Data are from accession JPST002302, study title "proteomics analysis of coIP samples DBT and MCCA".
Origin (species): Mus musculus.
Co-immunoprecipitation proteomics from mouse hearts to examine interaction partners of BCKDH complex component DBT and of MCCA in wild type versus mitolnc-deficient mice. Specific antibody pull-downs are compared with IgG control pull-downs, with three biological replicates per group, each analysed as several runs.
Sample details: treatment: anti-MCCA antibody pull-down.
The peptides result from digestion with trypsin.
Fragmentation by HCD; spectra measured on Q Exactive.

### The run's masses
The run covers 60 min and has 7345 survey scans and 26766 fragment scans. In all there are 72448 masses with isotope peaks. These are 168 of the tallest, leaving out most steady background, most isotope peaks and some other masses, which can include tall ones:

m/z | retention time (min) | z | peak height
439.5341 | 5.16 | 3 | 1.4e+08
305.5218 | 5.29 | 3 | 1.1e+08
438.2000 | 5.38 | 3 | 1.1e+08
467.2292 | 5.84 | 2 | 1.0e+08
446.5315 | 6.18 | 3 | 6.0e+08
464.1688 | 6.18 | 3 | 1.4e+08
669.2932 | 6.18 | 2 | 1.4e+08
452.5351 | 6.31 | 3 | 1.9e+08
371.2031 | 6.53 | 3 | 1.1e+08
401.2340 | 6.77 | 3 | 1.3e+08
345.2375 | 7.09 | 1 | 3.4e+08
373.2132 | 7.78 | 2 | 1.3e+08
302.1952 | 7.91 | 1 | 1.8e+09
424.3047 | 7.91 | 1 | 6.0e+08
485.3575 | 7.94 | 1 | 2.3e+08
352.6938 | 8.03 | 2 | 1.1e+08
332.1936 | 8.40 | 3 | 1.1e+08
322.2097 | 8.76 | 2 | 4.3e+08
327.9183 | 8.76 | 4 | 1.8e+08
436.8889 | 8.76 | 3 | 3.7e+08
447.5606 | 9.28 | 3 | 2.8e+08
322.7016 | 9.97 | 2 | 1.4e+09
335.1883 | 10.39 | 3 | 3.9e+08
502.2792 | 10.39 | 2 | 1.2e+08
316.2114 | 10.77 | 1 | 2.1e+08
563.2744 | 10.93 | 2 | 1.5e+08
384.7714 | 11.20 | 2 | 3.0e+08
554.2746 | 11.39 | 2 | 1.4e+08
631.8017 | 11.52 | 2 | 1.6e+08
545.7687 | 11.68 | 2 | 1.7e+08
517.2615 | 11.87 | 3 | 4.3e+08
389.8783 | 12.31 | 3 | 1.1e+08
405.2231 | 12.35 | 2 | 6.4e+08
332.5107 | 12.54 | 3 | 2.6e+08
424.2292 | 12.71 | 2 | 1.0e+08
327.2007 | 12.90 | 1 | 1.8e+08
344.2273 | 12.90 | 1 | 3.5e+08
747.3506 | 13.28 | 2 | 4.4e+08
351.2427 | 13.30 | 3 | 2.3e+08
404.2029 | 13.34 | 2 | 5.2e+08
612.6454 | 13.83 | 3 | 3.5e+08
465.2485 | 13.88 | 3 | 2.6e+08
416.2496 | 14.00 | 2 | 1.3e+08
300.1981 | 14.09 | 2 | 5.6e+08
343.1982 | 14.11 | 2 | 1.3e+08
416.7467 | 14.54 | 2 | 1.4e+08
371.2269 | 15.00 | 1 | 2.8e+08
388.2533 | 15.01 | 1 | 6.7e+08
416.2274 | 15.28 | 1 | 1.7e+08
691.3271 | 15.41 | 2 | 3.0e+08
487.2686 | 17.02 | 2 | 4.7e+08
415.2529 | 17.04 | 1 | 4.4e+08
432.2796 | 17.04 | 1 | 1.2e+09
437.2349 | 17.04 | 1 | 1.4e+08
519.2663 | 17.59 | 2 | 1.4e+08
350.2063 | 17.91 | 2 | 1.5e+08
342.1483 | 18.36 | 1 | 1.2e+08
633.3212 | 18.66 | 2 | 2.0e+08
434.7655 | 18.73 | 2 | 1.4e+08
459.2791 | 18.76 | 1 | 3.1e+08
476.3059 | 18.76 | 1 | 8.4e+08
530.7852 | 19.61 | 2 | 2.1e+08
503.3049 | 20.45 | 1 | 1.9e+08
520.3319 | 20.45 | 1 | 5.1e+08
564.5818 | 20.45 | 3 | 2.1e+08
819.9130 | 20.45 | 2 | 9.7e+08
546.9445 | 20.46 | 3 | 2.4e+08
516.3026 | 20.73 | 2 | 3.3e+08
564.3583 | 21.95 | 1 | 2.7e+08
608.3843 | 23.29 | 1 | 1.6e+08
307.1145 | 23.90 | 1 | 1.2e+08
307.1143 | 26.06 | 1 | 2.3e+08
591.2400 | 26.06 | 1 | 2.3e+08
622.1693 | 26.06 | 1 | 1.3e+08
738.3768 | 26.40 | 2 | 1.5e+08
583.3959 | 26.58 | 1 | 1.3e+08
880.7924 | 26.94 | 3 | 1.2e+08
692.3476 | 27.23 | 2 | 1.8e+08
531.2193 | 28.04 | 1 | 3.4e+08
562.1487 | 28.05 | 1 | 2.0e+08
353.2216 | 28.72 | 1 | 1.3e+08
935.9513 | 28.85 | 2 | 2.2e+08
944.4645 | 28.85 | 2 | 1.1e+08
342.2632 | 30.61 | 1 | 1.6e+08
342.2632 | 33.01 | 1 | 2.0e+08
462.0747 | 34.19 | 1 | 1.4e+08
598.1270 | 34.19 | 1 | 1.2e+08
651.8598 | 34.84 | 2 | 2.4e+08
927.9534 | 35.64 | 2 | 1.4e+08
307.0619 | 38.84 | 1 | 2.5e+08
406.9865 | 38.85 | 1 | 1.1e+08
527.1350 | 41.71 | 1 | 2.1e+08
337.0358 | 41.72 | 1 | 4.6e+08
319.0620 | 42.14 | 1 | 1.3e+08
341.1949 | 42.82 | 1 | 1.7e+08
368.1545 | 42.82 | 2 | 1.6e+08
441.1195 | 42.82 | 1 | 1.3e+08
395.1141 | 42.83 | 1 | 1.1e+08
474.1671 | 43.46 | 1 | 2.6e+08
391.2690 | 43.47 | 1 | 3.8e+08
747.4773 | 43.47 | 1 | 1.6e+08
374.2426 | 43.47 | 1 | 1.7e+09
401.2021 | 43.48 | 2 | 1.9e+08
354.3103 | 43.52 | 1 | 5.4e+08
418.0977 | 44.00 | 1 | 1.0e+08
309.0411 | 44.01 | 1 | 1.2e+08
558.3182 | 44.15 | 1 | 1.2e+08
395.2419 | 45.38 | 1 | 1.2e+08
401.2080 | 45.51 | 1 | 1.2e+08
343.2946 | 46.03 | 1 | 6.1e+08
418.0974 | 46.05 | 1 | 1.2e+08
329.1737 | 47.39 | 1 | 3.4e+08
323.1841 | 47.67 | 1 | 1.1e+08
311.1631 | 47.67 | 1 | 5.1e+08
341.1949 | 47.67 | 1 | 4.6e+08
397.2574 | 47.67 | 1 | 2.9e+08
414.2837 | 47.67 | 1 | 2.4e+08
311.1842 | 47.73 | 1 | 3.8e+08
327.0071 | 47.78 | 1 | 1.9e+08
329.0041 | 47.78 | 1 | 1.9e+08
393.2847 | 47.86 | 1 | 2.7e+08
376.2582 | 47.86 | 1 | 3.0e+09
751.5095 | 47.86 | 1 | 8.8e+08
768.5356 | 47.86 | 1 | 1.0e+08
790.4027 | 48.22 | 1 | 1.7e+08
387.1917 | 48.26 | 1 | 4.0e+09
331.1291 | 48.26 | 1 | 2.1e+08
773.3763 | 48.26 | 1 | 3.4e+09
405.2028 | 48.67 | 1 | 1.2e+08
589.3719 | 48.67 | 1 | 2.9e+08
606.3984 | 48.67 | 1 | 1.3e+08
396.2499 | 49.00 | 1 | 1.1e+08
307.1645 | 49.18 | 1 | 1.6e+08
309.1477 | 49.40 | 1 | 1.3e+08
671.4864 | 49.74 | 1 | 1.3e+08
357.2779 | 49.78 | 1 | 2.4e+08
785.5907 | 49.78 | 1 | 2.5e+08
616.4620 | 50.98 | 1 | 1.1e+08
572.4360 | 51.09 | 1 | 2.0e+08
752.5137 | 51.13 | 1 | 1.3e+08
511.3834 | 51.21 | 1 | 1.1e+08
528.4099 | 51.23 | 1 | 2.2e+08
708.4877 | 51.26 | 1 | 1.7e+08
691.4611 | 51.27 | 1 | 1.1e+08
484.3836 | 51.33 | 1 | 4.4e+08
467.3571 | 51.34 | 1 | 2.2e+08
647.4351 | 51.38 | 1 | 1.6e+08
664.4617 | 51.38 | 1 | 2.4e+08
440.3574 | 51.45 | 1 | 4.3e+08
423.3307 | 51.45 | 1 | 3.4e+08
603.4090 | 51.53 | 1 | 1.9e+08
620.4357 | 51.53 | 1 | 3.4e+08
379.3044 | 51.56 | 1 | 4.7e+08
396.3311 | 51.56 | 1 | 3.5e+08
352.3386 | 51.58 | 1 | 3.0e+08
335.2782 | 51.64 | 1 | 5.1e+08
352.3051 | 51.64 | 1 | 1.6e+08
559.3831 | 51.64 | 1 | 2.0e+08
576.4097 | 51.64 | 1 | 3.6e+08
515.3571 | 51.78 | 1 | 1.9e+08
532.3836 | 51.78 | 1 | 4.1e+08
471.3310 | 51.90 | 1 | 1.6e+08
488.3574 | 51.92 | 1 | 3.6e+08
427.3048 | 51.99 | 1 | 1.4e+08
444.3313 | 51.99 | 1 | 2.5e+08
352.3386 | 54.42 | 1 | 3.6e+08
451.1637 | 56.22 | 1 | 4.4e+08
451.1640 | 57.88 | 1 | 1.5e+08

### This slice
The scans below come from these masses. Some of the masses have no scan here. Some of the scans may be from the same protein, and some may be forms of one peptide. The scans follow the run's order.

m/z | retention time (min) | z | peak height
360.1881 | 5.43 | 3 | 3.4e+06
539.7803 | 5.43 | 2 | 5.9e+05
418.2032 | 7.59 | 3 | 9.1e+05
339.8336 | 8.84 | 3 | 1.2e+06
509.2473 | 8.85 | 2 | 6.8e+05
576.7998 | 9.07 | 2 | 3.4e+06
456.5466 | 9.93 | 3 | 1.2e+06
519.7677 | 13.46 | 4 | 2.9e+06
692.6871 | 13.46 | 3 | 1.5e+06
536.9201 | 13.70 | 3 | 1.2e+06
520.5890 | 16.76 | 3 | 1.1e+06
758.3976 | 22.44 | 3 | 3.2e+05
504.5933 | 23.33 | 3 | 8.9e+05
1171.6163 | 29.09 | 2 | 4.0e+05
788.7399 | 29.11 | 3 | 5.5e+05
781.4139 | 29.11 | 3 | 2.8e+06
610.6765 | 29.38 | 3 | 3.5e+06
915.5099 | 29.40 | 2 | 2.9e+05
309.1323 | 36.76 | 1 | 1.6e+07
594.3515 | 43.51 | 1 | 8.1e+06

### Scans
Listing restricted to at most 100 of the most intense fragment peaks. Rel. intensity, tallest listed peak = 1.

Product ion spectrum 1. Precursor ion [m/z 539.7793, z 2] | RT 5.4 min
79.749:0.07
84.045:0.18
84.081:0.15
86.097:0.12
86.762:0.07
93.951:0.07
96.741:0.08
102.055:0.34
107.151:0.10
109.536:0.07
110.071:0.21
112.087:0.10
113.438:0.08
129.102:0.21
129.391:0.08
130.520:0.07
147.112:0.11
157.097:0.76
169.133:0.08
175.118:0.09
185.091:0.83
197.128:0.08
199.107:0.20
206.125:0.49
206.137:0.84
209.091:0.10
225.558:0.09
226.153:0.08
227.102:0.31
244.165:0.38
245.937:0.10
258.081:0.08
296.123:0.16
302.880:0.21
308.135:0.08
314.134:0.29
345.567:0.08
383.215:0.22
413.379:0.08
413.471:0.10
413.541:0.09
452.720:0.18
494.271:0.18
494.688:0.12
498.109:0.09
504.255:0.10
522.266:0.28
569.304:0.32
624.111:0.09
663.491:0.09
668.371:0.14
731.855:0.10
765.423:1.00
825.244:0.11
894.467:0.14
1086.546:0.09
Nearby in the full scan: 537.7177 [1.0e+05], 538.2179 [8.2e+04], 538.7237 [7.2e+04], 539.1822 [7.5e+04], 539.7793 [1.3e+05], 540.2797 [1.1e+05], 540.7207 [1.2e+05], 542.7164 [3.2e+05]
Best candidate: SPEPVTSHPK
Posterior probability: 99%
Ion assignments:
147.11 → y1
244.17 → y2
569.30 → y5
668.37 → y6
765.42 → y7
383.22 → y7^2+
894.47 → y8
185.09 → b2
314.13 → b3
129.10 → y1-H2O
226.15 → y2-H2O
296.12 → b3-H2O
157.10 → a2
169.13 → int. PV-CO
197.13 → int. PV
199.11 → int. PE-CO
209.09 → int. PE-H2O
227.10 → int. PE
522.27 → int. PVTSH
84.05 → imm E-H2O
84.08 → imm K-NH3
102.06 → imm E
110.07 → imm H

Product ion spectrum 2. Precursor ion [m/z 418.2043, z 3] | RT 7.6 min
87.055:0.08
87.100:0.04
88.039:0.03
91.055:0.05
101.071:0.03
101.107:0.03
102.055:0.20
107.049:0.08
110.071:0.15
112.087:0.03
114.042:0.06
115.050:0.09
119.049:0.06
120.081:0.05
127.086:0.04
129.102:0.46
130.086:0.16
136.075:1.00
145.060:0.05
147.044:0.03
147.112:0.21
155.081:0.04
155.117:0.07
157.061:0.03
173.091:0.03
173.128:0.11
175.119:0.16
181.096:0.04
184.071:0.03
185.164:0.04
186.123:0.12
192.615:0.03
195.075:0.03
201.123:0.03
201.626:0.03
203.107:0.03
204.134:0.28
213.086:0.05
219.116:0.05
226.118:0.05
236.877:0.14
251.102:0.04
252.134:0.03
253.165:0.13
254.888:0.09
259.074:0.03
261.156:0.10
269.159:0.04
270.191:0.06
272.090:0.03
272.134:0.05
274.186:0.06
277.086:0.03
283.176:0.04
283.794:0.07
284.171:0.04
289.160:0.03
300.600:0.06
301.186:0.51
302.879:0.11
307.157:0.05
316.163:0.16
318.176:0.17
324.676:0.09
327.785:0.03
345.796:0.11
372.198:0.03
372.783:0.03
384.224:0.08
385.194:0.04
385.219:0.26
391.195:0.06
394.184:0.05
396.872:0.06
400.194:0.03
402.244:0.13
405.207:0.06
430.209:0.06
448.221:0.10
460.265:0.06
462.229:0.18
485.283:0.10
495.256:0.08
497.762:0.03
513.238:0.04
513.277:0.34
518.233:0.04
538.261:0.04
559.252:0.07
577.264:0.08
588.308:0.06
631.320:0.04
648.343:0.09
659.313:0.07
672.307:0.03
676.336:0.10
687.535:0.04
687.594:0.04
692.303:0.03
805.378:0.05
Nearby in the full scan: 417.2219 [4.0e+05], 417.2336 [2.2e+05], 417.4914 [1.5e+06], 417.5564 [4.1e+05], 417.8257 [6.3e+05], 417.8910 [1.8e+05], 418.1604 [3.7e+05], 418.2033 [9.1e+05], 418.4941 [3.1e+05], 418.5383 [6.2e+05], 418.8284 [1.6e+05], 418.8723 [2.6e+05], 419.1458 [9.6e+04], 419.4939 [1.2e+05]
Best candidate: IRDQYEM[+15.9949]PGK
Posterior probability: 99%
Ion assignments:
147.11 → y1
204.13 → y2
301.19 → y3
448.22 → y4
577.26 → y5
270.19 → b2
385.22 → b3
513.28 → b4
676.34 → b5
805.38 → b6
129.10 → y1-H2O
130.09 → y1-NH3
186.12 → y2-H2O
283.18 → y3-H2O
384.22 → y4-CH4SO
430.21 → y4-H2O
559.25 → y5-H2O
253.17 → b2-NH3
127.09 → b2-NH3^2+
659.31 → b5-NH3
485.28 → a4
648.34 → a5
396.87 → precursor-CH4SO^3+
400.19 → int. RDQ
88.04 → imm D
101.07 → imm Q
101.11 → imm K
102.06 → imm E
112.09 → imm R-NH3
136.08 → imm Y

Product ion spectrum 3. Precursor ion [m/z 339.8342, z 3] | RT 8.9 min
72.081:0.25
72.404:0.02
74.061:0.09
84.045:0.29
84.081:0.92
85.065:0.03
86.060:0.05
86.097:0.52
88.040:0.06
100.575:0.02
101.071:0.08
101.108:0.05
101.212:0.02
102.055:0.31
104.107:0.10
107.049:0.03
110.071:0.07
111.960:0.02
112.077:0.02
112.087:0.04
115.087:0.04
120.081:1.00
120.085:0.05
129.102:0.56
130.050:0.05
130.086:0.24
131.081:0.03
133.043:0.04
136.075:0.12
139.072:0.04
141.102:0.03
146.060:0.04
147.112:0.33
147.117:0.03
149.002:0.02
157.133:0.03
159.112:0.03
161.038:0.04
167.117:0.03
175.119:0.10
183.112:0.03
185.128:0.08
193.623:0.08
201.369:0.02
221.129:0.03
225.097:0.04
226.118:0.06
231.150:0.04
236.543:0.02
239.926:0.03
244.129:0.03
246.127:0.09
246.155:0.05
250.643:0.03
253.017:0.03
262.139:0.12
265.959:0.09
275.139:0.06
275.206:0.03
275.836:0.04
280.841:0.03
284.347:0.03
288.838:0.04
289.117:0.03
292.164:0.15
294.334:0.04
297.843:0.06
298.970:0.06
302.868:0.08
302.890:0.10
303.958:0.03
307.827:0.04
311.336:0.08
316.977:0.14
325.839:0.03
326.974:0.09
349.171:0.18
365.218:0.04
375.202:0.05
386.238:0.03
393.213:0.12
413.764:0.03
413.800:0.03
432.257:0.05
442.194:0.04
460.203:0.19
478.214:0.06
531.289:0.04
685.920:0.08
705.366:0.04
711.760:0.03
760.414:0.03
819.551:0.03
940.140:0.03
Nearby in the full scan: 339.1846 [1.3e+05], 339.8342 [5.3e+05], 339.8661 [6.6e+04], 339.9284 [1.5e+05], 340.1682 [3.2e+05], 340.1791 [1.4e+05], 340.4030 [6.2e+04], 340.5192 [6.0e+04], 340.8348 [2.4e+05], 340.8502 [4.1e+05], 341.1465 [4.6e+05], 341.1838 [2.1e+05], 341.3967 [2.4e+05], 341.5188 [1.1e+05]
Best candidate: KYTFESDK
Posterior probability: 99%
Ion assignments:
147.11 → y1
74.06 → y1^2+
262.14 → y2
349.17 → y3
478.21 → y4
292.16 → b2
393.21 → b3
129.10 → y1-H2O
130.09 → y1-NH3
244.13 → y2-H2O
460.20 → y4-H2O
275.14 → b2-NH3
375.20 → b3-H2O
101.11 → a1
365.22 → a3
84.05 → imm E-H2O
84.08 → imm K-NH3
88.04 → imm D
102.06 → imm E
120.08 → imm F
136.08 → imm Y

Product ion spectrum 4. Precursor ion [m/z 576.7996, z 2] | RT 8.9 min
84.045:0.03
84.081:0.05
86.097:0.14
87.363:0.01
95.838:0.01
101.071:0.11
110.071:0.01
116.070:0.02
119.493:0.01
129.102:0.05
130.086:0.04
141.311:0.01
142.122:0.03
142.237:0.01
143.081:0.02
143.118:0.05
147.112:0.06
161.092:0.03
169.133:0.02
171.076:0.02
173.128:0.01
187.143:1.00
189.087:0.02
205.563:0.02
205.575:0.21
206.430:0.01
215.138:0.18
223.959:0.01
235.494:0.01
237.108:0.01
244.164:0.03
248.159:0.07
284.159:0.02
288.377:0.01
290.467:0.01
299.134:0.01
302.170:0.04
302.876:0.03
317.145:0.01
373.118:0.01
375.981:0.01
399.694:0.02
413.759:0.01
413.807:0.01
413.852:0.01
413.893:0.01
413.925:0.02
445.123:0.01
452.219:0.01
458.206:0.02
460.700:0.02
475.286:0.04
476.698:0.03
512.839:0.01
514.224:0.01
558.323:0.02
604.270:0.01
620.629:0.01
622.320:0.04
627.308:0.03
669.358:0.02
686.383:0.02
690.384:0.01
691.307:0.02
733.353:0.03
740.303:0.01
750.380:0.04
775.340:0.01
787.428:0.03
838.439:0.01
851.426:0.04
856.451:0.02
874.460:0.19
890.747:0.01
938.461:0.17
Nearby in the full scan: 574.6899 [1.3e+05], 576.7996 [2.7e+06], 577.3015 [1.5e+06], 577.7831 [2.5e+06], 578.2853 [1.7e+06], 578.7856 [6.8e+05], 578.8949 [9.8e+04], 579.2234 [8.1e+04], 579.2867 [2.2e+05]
Best candidate: TLSTQM[+15.9949]NITK
Posterior probability: 99%
Ion assignments:
147.11 → y1
248.16 → y2
475.29 → y4
622.32 → y5
750.38 → y6
851.43 → y7
938.46 → y8
215.14 → b2
302.17 → b3
129.10 → y1-H2O
130.09 → y1-NH3
558.32 → y5-CH4SO
686.38 → y6-CH4SO
733.35 → y6-NH3
787.43 → y7-CH4SO
874.46 → y8-CH4SO
284.16 → b3-H2O
187.14 → a2
161.09 → int. ST-CO
171.08 → int. ST-H2O
189.09 → int. ST
299.13 → int. STQ-H2O
317.15 → int. STQ
84.05 → imm Q-NH3
84.08 → imm K-NH3
86.10 → imm L/I
101.07 → imm Q

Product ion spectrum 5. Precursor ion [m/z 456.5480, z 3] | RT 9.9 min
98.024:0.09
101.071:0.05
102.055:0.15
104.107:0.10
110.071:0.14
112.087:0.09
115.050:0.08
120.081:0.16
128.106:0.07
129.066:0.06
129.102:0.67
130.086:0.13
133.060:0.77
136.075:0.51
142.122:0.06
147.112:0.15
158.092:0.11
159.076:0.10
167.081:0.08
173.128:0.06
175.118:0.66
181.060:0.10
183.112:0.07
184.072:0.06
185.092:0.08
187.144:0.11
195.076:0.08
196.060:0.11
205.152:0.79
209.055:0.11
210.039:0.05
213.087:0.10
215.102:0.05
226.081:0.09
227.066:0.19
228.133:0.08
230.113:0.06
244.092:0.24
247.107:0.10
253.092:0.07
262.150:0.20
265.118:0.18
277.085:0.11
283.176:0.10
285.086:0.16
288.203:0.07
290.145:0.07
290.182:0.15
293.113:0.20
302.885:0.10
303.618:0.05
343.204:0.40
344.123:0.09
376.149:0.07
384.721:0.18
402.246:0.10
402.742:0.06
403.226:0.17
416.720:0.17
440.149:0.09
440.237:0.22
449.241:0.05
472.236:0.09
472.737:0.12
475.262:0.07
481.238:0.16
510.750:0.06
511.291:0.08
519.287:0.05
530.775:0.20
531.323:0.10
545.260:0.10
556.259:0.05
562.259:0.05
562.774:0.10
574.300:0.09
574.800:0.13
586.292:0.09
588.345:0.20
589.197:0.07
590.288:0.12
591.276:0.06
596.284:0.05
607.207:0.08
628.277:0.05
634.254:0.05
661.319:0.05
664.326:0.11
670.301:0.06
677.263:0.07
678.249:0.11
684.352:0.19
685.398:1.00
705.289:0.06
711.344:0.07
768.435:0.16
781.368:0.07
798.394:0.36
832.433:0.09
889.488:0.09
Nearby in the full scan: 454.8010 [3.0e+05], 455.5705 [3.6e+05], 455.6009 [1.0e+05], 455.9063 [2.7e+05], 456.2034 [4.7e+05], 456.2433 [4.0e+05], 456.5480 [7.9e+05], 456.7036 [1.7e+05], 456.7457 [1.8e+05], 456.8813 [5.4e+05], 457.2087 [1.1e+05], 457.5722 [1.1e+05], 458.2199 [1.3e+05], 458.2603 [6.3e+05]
Best candidate: DQYEM[+15.9949]PGKLDR
Posterior probability: 99%
Ion assignments:
175.12 → y1
290.15 → y2
403.23 → y3
531.32 → y4
588.35 → y5
685.40 → y6
343.20 → y6^2+
832.43 → y7
416.72 → y7^2+
481.24 → y8^2+
562.77 → y9^2+
244.09 → b2
158.09 → y1-NH3
768.44 → y7-CH4SO
384.72 → y7-CH4SO^2+
449.24 → y8-CH4SO^2+
472.24 → y8-H2O^2+
530.78 → y9-CH4SO^2+
226.08 → b2-H2O
227.07 → b2-NH3
283.18 → int. PGK
440.15 → int. YEM[+15.9949]
101.07 → imm Q
102.06 → imm E
112.09 → imm R-NH3
136.08 → imm Y

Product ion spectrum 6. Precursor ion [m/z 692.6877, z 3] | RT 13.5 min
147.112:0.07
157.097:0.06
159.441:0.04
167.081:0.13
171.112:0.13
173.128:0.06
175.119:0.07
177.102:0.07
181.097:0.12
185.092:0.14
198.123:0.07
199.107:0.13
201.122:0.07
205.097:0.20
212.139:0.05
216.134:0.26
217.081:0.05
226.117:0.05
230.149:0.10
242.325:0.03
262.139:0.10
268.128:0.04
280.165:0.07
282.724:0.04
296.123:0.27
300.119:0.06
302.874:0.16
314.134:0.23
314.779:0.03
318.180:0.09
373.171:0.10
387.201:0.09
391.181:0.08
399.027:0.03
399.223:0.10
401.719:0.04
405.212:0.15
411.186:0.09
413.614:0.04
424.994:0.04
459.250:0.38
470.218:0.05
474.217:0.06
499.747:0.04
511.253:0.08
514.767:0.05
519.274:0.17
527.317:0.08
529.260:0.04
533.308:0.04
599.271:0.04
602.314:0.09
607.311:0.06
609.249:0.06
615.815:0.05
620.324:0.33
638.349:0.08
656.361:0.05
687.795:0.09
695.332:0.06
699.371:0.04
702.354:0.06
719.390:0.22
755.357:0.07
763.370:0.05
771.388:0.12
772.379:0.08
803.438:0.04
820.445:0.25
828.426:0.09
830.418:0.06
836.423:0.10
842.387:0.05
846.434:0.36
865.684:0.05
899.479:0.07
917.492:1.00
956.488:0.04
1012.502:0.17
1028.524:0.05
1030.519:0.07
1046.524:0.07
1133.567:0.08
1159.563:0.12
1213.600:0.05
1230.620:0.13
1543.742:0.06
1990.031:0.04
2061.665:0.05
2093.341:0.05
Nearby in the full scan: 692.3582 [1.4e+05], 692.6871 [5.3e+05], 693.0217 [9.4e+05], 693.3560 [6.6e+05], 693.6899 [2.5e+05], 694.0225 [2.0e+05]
Best candidate: FGLSKPSEPSEPTVTKEDK
Posterior probability: 99%
Ion assignments:
147.11 → y1
262.14 → y2
391.18 → y3
519.27 → y4
620.32 → y5
719.39 → y6
820.45 → y7
917.49 → y8
459.25 → y8^2+
1046.52 → y9
1133.57 → y10
1230.62 → y11
615.82 → y11^2+
1543.74 → y14
772.38 → y14^2+
836.42 → y15^2+
205.10 → b2
318.18 → b3
405.21 → b4
533.31 → b5
846.43 → b8
1030.52 → b10
1159.56 → b11
373.17 → y3-H2O
602.31 → y5-H2O
401.72 → y7-H2O^2+
899.48 → y8-H2O
1028.52 → y9-H2O
514.77 → y9-H2O^2+
1213.60 → y11-NH3
763.37 → y14-H2O^2+
387.20 → b4-H2O
828.43 → b8-H2O
1012.50 → b10-H2O
177.10 → a2
157.10 → int. PS-CO
167.08 → int. PS-H2O
171.11 → int. GL
173.13 → int. LS-CO
181.10 → int. PT-H2O
185.09 → int. PS
198.12 → int. SK-H2O
199.11 → int. PT
201.12 → int. LS
212.14 → int. TK-H2O
216.13 → int. SK
217.08 → int. SE
230.15 → int. TK
296.12 → int. PSE-H2O
314.13 → int. PSE
399.22 → int. PTVT
411.19 → int. PSEP
474.22 → int. TKED
527.32 → int. PTVTK
656.36 → int. PTVTKE

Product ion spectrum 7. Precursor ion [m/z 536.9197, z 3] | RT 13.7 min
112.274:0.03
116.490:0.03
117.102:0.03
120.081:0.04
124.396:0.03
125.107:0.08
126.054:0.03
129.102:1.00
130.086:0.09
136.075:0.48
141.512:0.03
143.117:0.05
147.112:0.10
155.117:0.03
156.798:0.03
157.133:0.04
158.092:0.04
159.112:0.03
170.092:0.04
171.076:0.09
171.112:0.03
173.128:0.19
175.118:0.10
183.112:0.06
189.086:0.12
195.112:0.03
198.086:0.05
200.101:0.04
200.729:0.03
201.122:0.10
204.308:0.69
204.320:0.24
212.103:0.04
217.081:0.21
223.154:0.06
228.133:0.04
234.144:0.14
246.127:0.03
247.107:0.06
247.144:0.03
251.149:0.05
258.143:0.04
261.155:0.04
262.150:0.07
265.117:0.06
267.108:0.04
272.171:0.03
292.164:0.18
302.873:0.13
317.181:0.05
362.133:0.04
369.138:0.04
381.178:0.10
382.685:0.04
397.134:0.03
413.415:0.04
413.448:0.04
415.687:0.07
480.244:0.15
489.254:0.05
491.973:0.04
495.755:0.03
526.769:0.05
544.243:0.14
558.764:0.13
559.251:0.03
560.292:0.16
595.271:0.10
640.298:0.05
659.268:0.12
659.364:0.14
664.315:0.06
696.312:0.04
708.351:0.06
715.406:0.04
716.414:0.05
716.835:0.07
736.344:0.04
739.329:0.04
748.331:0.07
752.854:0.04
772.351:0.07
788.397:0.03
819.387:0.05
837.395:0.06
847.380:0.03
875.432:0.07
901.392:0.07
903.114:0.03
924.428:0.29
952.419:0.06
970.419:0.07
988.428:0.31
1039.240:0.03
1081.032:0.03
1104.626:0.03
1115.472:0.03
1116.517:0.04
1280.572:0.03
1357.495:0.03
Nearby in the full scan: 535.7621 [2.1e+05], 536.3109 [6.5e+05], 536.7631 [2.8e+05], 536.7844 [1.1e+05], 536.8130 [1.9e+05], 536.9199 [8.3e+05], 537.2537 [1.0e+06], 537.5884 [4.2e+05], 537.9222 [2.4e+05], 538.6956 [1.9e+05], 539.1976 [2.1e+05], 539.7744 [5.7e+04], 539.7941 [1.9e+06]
Best candidate: LSEYKSELDYM[+15.9949]SK
Posterior probability: 99%
Ion assignments:
147.11 → y1
234.14 → y2
381.18 → y3
544.24 → y4
659.27 → y5
772.35 → y6
901.39 → y7
988.43 → y8
1116.52 → y9
558.76 → y9^2+
640.30 → y10^2+
748.33 → y12^2+
201.12 → b2
708.35 → b6
837.40 → b7
129.10 → y1-H2O
130.09 → y1-NH3
317.18 → y3-CH4SO
480.24 → y4-CH4SO
595.27 → y5-CH4SO
924.43 → y8-CH4SO
970.42 → y8-H2O
739.33 → y12-H2O^2+
183.11 → b2-H2O
819.39 → b7-H2O
173.13 → a2
136.08 → imm Y

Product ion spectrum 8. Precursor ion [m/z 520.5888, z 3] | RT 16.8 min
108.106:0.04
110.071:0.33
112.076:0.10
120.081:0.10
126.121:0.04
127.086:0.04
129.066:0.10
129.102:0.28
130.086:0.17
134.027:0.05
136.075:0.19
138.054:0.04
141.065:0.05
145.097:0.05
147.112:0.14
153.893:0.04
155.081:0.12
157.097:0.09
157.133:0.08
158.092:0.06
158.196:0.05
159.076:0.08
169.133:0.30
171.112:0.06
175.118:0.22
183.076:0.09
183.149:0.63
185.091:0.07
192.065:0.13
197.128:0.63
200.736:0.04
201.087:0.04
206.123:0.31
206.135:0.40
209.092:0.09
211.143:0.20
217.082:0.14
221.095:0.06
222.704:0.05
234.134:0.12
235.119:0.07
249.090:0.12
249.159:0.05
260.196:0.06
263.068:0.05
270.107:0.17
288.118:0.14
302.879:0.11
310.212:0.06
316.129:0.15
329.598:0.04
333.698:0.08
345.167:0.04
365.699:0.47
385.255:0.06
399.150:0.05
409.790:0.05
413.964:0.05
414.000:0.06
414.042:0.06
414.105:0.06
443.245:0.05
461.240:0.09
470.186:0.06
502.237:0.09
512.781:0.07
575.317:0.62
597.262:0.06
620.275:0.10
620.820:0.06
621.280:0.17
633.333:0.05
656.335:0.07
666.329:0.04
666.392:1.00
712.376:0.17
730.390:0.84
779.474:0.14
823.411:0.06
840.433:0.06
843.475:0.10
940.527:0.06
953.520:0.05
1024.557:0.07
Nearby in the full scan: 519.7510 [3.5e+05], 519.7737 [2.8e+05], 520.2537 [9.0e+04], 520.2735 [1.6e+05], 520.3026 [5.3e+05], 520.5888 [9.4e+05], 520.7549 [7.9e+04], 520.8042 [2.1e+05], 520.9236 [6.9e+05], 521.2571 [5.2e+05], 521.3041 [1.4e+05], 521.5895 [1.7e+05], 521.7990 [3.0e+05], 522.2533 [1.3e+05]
Best candidate: M[+15.9949]TASEALQHPW[+31.9898]LK
Posterior probability: 90%
Ion assignments:
147.11 → y1
260.20 → y2
575.32 → y4
712.38 → y5
840.43 → y6
953.52 → y7
1024.56 → y8
512.78 → y8^2+
620.82 → y10^2+
656.34 → y11^2+
249.09 → b2
129.10 → y1-H2O
130.09 → y1-NH3
461.24 → y3-NH3
823.41 → y6-NH3
185.09 → b2-CH4SO
221.10 → a2
110.07 → imm H

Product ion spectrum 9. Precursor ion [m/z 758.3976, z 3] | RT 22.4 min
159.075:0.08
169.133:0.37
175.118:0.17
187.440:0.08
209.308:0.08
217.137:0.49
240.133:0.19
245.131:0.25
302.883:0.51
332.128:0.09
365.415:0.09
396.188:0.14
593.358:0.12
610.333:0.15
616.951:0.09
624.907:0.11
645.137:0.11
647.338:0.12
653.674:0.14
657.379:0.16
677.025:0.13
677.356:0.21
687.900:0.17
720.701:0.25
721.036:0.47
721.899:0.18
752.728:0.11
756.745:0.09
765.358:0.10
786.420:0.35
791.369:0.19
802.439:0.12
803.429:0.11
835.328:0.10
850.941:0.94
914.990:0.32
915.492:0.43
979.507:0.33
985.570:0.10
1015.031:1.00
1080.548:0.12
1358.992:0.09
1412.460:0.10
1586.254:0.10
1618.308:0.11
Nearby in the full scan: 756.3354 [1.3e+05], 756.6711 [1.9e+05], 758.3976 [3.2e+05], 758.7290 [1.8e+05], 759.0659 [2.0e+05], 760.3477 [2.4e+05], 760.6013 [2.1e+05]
Best candidate: IMAEKEEEELLRPVTTTQR
Posterior probability: 99%
Ion assignments:
175.12 → y1
802.44 → y7
657.38 → y11^2+
721.90 → y12^2+
786.42 → y13^2+
850.94 → y14^2+
914.99 → y15^2+
979.51 → y16^2+
1015.03 → y17^2+
677.03 → y17^3+
1080.55 → y18^2+
720.70 → y18^3+
245.13 → b2
217.14 → a2
752.73 → precursor-NH3^3+
332.13 → int. MAE
677.36 → y17^3+ M+1
721.04 → y18^3+ M+1
915.49 → y15^2+ M+1

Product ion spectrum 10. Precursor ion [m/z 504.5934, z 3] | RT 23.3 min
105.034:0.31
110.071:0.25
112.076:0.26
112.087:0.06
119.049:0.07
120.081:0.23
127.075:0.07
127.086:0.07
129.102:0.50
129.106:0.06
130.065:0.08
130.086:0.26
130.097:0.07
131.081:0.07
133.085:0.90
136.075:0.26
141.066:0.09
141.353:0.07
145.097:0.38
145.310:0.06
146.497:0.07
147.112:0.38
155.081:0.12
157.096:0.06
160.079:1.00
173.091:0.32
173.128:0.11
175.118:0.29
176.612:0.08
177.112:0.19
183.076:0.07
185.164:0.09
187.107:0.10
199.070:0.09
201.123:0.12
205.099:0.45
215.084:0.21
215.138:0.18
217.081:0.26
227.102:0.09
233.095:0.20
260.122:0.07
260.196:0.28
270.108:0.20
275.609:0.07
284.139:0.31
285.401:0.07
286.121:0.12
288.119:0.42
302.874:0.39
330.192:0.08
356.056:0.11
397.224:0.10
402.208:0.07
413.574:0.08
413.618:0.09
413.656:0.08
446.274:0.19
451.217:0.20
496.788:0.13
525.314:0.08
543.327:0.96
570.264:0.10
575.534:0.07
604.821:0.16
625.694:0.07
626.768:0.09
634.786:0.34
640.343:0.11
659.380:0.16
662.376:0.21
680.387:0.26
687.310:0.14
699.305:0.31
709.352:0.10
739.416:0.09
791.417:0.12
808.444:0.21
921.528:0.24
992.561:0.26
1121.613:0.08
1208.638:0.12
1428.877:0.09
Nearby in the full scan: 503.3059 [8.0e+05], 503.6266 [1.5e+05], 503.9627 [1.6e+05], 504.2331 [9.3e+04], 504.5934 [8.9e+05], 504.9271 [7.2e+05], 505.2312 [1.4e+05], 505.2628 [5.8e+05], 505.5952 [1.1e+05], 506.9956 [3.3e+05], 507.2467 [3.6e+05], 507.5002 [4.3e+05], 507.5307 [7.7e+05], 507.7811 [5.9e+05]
Best candidate: MTASEALQHPWLK
Posterior probability: 99%
Ion assignments:
147.11 → y1
260.20 → y2
446.27 → y3
543.33 → y4
680.39 → y5
808.44 → y6
921.53 → y7
992.56 → y8
496.79 → y8^2+
1121.61 → y9
1208.64 → y10
604.82 → y10^2+
640.34 → y11^2+
233.10 → b2
129.10 → y1-H2O
130.09 → y1-NH3
525.31 → y4-H2O
791.42 → y6-NH3
215.08 → b2-H2O
286.12 → b3-H2O
205.10 → a2
260.12 → int. TAS
270.11 → int. ASE-H2O
288.12 → int. ASE
397.22 → int. PWL
110.07 → imm H

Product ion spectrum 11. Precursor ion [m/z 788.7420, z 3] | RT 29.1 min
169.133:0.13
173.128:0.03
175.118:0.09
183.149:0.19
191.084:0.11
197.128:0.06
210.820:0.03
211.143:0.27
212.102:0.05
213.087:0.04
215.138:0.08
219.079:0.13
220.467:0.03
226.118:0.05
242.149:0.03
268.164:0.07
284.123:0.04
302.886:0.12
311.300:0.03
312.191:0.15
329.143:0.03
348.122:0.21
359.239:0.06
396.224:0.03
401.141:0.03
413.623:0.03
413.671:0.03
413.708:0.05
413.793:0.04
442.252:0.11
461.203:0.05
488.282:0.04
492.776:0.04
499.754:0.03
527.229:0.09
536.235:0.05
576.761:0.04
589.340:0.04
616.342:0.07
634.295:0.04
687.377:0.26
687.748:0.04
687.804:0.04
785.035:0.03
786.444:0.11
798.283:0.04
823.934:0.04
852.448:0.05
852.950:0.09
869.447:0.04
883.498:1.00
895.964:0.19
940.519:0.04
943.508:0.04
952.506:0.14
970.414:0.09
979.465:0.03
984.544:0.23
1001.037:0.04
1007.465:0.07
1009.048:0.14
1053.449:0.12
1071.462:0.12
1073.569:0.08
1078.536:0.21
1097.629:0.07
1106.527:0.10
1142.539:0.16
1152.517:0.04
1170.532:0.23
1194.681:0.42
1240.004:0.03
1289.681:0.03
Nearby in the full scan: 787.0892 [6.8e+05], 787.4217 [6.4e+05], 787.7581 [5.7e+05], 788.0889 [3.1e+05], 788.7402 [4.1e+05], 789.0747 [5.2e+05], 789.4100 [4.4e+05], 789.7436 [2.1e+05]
Best candidate: M[+15.9949]AEILSGTETVPLTPVAQEALR + a sodium ion in place of a proton (+21.982 Da) (site open)
Posterior probability: 90%
Ion assignments:
175.12 → y1
359.24 → y3
488.28 → y4
616.34 → y5
687.38 → y6
786.44 → y7
883.50 → y8
442.25 → y8^2+
984.54 → y9
492.78 → y9^2+
1097.63 → y10
1194.68 → y11
823.93 → y15^2+
852.45 → y16^2+
895.96 → y17^2+
952.51 → y18^2+
1009.05 → y19^2+
1073.57 → y20^2+
219.08 → b2
348.12 → b3
461.20 → b4
970.41 → b9
1071.46 → b10
1170.53 → b11
943.51 → y18-H2O^2+
284.12 → b3-CH4SO
1007.47 → b10-CH4SO
1053.45 → b10-H2O
1106.53 → b11-CH4SO
1152.52 → b11-H2O
191.08 → a2
1142.54 → a11
169.13 → int. VP-CO
183.15 → int. PL-CO
197.13 → int. VP
211.14 → int. PL
215.14 → int. LT
268.16 → int. PVA
312.19 → int. PLT
329.14 → int. AQE
396.22 → int. PVAQ
852.95 → y16^2+ M+1

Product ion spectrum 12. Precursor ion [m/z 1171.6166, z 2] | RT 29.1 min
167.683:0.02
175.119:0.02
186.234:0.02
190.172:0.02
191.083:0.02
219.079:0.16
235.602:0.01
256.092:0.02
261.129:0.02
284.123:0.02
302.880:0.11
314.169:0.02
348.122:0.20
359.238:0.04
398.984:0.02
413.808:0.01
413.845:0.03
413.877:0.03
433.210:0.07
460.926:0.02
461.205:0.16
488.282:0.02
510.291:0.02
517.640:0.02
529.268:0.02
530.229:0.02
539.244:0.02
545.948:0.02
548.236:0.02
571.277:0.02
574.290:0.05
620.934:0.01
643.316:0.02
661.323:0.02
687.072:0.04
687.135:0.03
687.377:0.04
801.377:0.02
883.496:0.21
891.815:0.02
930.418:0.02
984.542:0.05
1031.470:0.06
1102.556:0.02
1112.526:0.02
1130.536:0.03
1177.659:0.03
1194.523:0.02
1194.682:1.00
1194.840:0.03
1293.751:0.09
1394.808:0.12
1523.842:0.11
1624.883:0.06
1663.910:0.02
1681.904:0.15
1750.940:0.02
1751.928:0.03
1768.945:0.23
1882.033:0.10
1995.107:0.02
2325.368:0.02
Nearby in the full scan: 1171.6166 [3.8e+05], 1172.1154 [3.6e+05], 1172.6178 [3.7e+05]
Compared with scan 11, the neutral mass is about 21.99 Da lighter. Recurring here: that scan's b4, y1, y3, y4, y6, y8, y9 and y11.
Best candidate: M[+15.9949]AEILSGTETVPLTPVAQEALR
Posterior probability: 99%
Ion assignments:
175.12 → y1
359.24 → y3
488.28 → y4
687.38 → y6
883.50 → y8
984.54 → y9
1194.68 → y11
1293.75 → y12
1394.81 → y13
1523.84 → y14
1624.88 → y15
1681.90 → y16
1768.95 → y17
1882.03 → y18
1995.11 → y19
219.08 → b2
348.12 → b3
461.21 → b4
574.29 → b5
661.32 → b6
1177.66 → y11-NH3
1663.91 → y16-H2O
1750.94 → y17-H2O
1751.93 → y17-NH3
284.12 → b3-CH4SO
510.29 → b5-CH4SO
643.32 → b6-H2O
801.38 → b8-H2O
930.42 → b9-H2O
1031.47 → b10-H2O
1130.54 → b11-H2O
191.08 → a2
433.21 → a4
314.17 → int. AEI

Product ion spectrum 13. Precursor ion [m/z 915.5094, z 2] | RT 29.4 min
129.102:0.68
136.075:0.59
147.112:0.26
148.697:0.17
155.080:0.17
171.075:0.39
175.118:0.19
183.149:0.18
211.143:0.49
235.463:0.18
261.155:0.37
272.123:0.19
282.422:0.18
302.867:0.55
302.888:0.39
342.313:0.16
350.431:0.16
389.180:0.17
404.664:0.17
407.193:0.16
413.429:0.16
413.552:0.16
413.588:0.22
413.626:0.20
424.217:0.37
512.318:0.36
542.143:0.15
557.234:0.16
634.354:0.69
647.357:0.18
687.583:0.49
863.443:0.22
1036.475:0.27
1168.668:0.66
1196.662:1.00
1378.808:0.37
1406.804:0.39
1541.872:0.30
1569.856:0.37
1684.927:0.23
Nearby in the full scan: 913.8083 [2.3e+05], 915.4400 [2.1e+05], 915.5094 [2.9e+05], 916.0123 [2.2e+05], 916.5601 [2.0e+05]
Best candidate: LLERPPEFTLPLYNK
Posterior probability: 90%
Ion assignments:
147.11 → y1
261.16 → y2
424.22 → y3
634.35 → y5
512.32 → b4
1196.66 → b10
647.36 → b11^2+
1406.80 → b12
1569.86 → b13
129.10 → y1-H2O
407.19 → y3-NH3
1168.67 → a10
1378.81 → a12
1541.87 → a13
136.08 → imm Y

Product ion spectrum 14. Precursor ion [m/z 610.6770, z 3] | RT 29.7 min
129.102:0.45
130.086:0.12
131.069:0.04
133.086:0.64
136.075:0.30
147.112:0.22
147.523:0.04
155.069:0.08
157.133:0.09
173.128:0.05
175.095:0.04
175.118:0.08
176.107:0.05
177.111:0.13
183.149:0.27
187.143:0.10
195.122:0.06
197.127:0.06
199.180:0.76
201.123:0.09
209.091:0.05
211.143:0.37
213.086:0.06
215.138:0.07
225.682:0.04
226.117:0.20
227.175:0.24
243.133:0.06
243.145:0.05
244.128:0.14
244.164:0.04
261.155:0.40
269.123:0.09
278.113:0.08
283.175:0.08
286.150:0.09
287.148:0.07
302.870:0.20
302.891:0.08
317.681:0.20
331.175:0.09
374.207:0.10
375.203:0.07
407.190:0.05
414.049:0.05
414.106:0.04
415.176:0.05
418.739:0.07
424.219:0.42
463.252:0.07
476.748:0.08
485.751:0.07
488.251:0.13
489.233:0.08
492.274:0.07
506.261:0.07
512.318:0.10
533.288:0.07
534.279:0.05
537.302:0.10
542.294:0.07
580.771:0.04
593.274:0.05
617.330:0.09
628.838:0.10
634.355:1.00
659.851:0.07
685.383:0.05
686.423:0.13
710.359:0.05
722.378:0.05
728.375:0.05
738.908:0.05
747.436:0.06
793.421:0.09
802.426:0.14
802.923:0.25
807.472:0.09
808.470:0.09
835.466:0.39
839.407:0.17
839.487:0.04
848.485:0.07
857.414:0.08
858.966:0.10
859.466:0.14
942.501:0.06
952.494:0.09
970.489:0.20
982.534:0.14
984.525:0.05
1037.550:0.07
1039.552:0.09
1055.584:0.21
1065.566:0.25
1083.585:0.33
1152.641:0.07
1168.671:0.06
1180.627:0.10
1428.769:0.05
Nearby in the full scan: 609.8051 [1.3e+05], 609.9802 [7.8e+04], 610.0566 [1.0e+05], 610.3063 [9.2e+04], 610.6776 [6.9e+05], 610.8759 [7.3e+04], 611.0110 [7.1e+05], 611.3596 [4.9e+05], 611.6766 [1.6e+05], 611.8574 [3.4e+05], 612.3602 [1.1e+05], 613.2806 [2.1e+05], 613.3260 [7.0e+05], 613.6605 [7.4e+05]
The same neutral mass as scan 13, in a different charge state and at about the same time. Recurring here: that scan's b4, y1, y2, y3 and y5.
Best candidate: LLERPPEFTLPLYNK
Posterior probability: 99%
Ion assignments:
147.11 → y1
261.16 → y2
424.22 → y3
537.30 → y4
634.36 → y5
317.68 → y5^2+
747.44 → y6
848.49 → y7
659.85 → y11^2+
492.27 → y12^3+
802.43 → y13^2+
858.97 → y14^2+
227.18 → b2
512.32 → b4
835.47 → b7
982.53 → b8
1083.59 → b9
542.29 → b9^2+
129.10 → y1-H2O
130.09 → y1-NH3
243.15 → y2-H2O
244.13 → y2-NH3
407.19 → y3-NH3
617.33 → y5-NH3
793.42 → y13-H2O^2+
1065.57 → b9-H2O
533.29 → b9-H2O^2+
199.18 → a2
807.47 → a7
1055.58 → a9
183.15 → int. LP-CO
187.14 → int. TL-CO
197.13 → int. TL-H2O
211.14 → int. LP
215.14 → int. TL
243.13 → int. LE
278.11 → int. YN
286.15 → int. ER
374.21 → int. PLY
488.25 → int. PLYN
136.08 → imm Y
802.92 → y13^2+ M+1
808.47 → a7 M+1
859.47 → y14^2+ M+1

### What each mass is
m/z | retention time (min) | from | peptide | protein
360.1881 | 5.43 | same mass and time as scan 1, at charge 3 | SPEPVTSHPK | Ttn
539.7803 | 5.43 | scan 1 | SPEPVTSHPK | Ttn
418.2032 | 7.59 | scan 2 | IRDQYEM[+15.9949]PGK | Ttn
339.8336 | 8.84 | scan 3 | KYTFESDK | Ttn
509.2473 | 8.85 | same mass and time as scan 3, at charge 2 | KYTFESDK | Ttn
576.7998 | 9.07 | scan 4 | TLSTQM[+15.9949]NITK | Ttn
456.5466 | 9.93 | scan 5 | DQYEM[+15.9949]PGKLDR | Ttn
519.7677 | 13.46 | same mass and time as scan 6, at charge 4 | FGLSKPSEPSEPTVTKEDK | Ttn
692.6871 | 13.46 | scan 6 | FGLSKPSEPSEPTVTKEDK | Ttn
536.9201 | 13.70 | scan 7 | LSEYKSELDYM[+15.9949]SK | Ttn
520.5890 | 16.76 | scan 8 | M[+15.9949]TASEALQHPW[+31.9898]LK | Ttn
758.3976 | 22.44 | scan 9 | IMAEKEEEELLRPVTTTQR | Ttn
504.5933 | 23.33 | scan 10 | MTASEALQHPWLK | Ttn
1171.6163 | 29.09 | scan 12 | M[+15.9949]AEILSGTETVPLTPVAQEALR | Ttn
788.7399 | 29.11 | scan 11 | M[+15.9949]AEILSGTETVPLTPVAQEALR plus a sodium ion in place of a proton (+21.982 Da), site not determined | Ttn
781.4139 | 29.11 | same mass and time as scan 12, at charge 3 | M[+15.9949]AEILSGTETVPLTPVAQEALR | Ttn
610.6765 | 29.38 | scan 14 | LLERPPEFTLPLYNK | Ttn
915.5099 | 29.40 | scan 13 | LLERPPEFTLPLYNK | Ttn
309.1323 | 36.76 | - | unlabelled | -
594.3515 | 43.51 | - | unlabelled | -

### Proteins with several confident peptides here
- Scans 1, 2, 3, 4, 5, 6, 7, 8, 9, 10, 11, 12, 13 and 14: 11 peptides of Titin (Ttn, A2ASS6). These scans cover residues 32989-33007, 33283-33295, 33473-33487, 33526-33533, 33703-33724, 33794-33806, 33985-34016, 34476-34485 and 34832-34841 of its 35213 residues.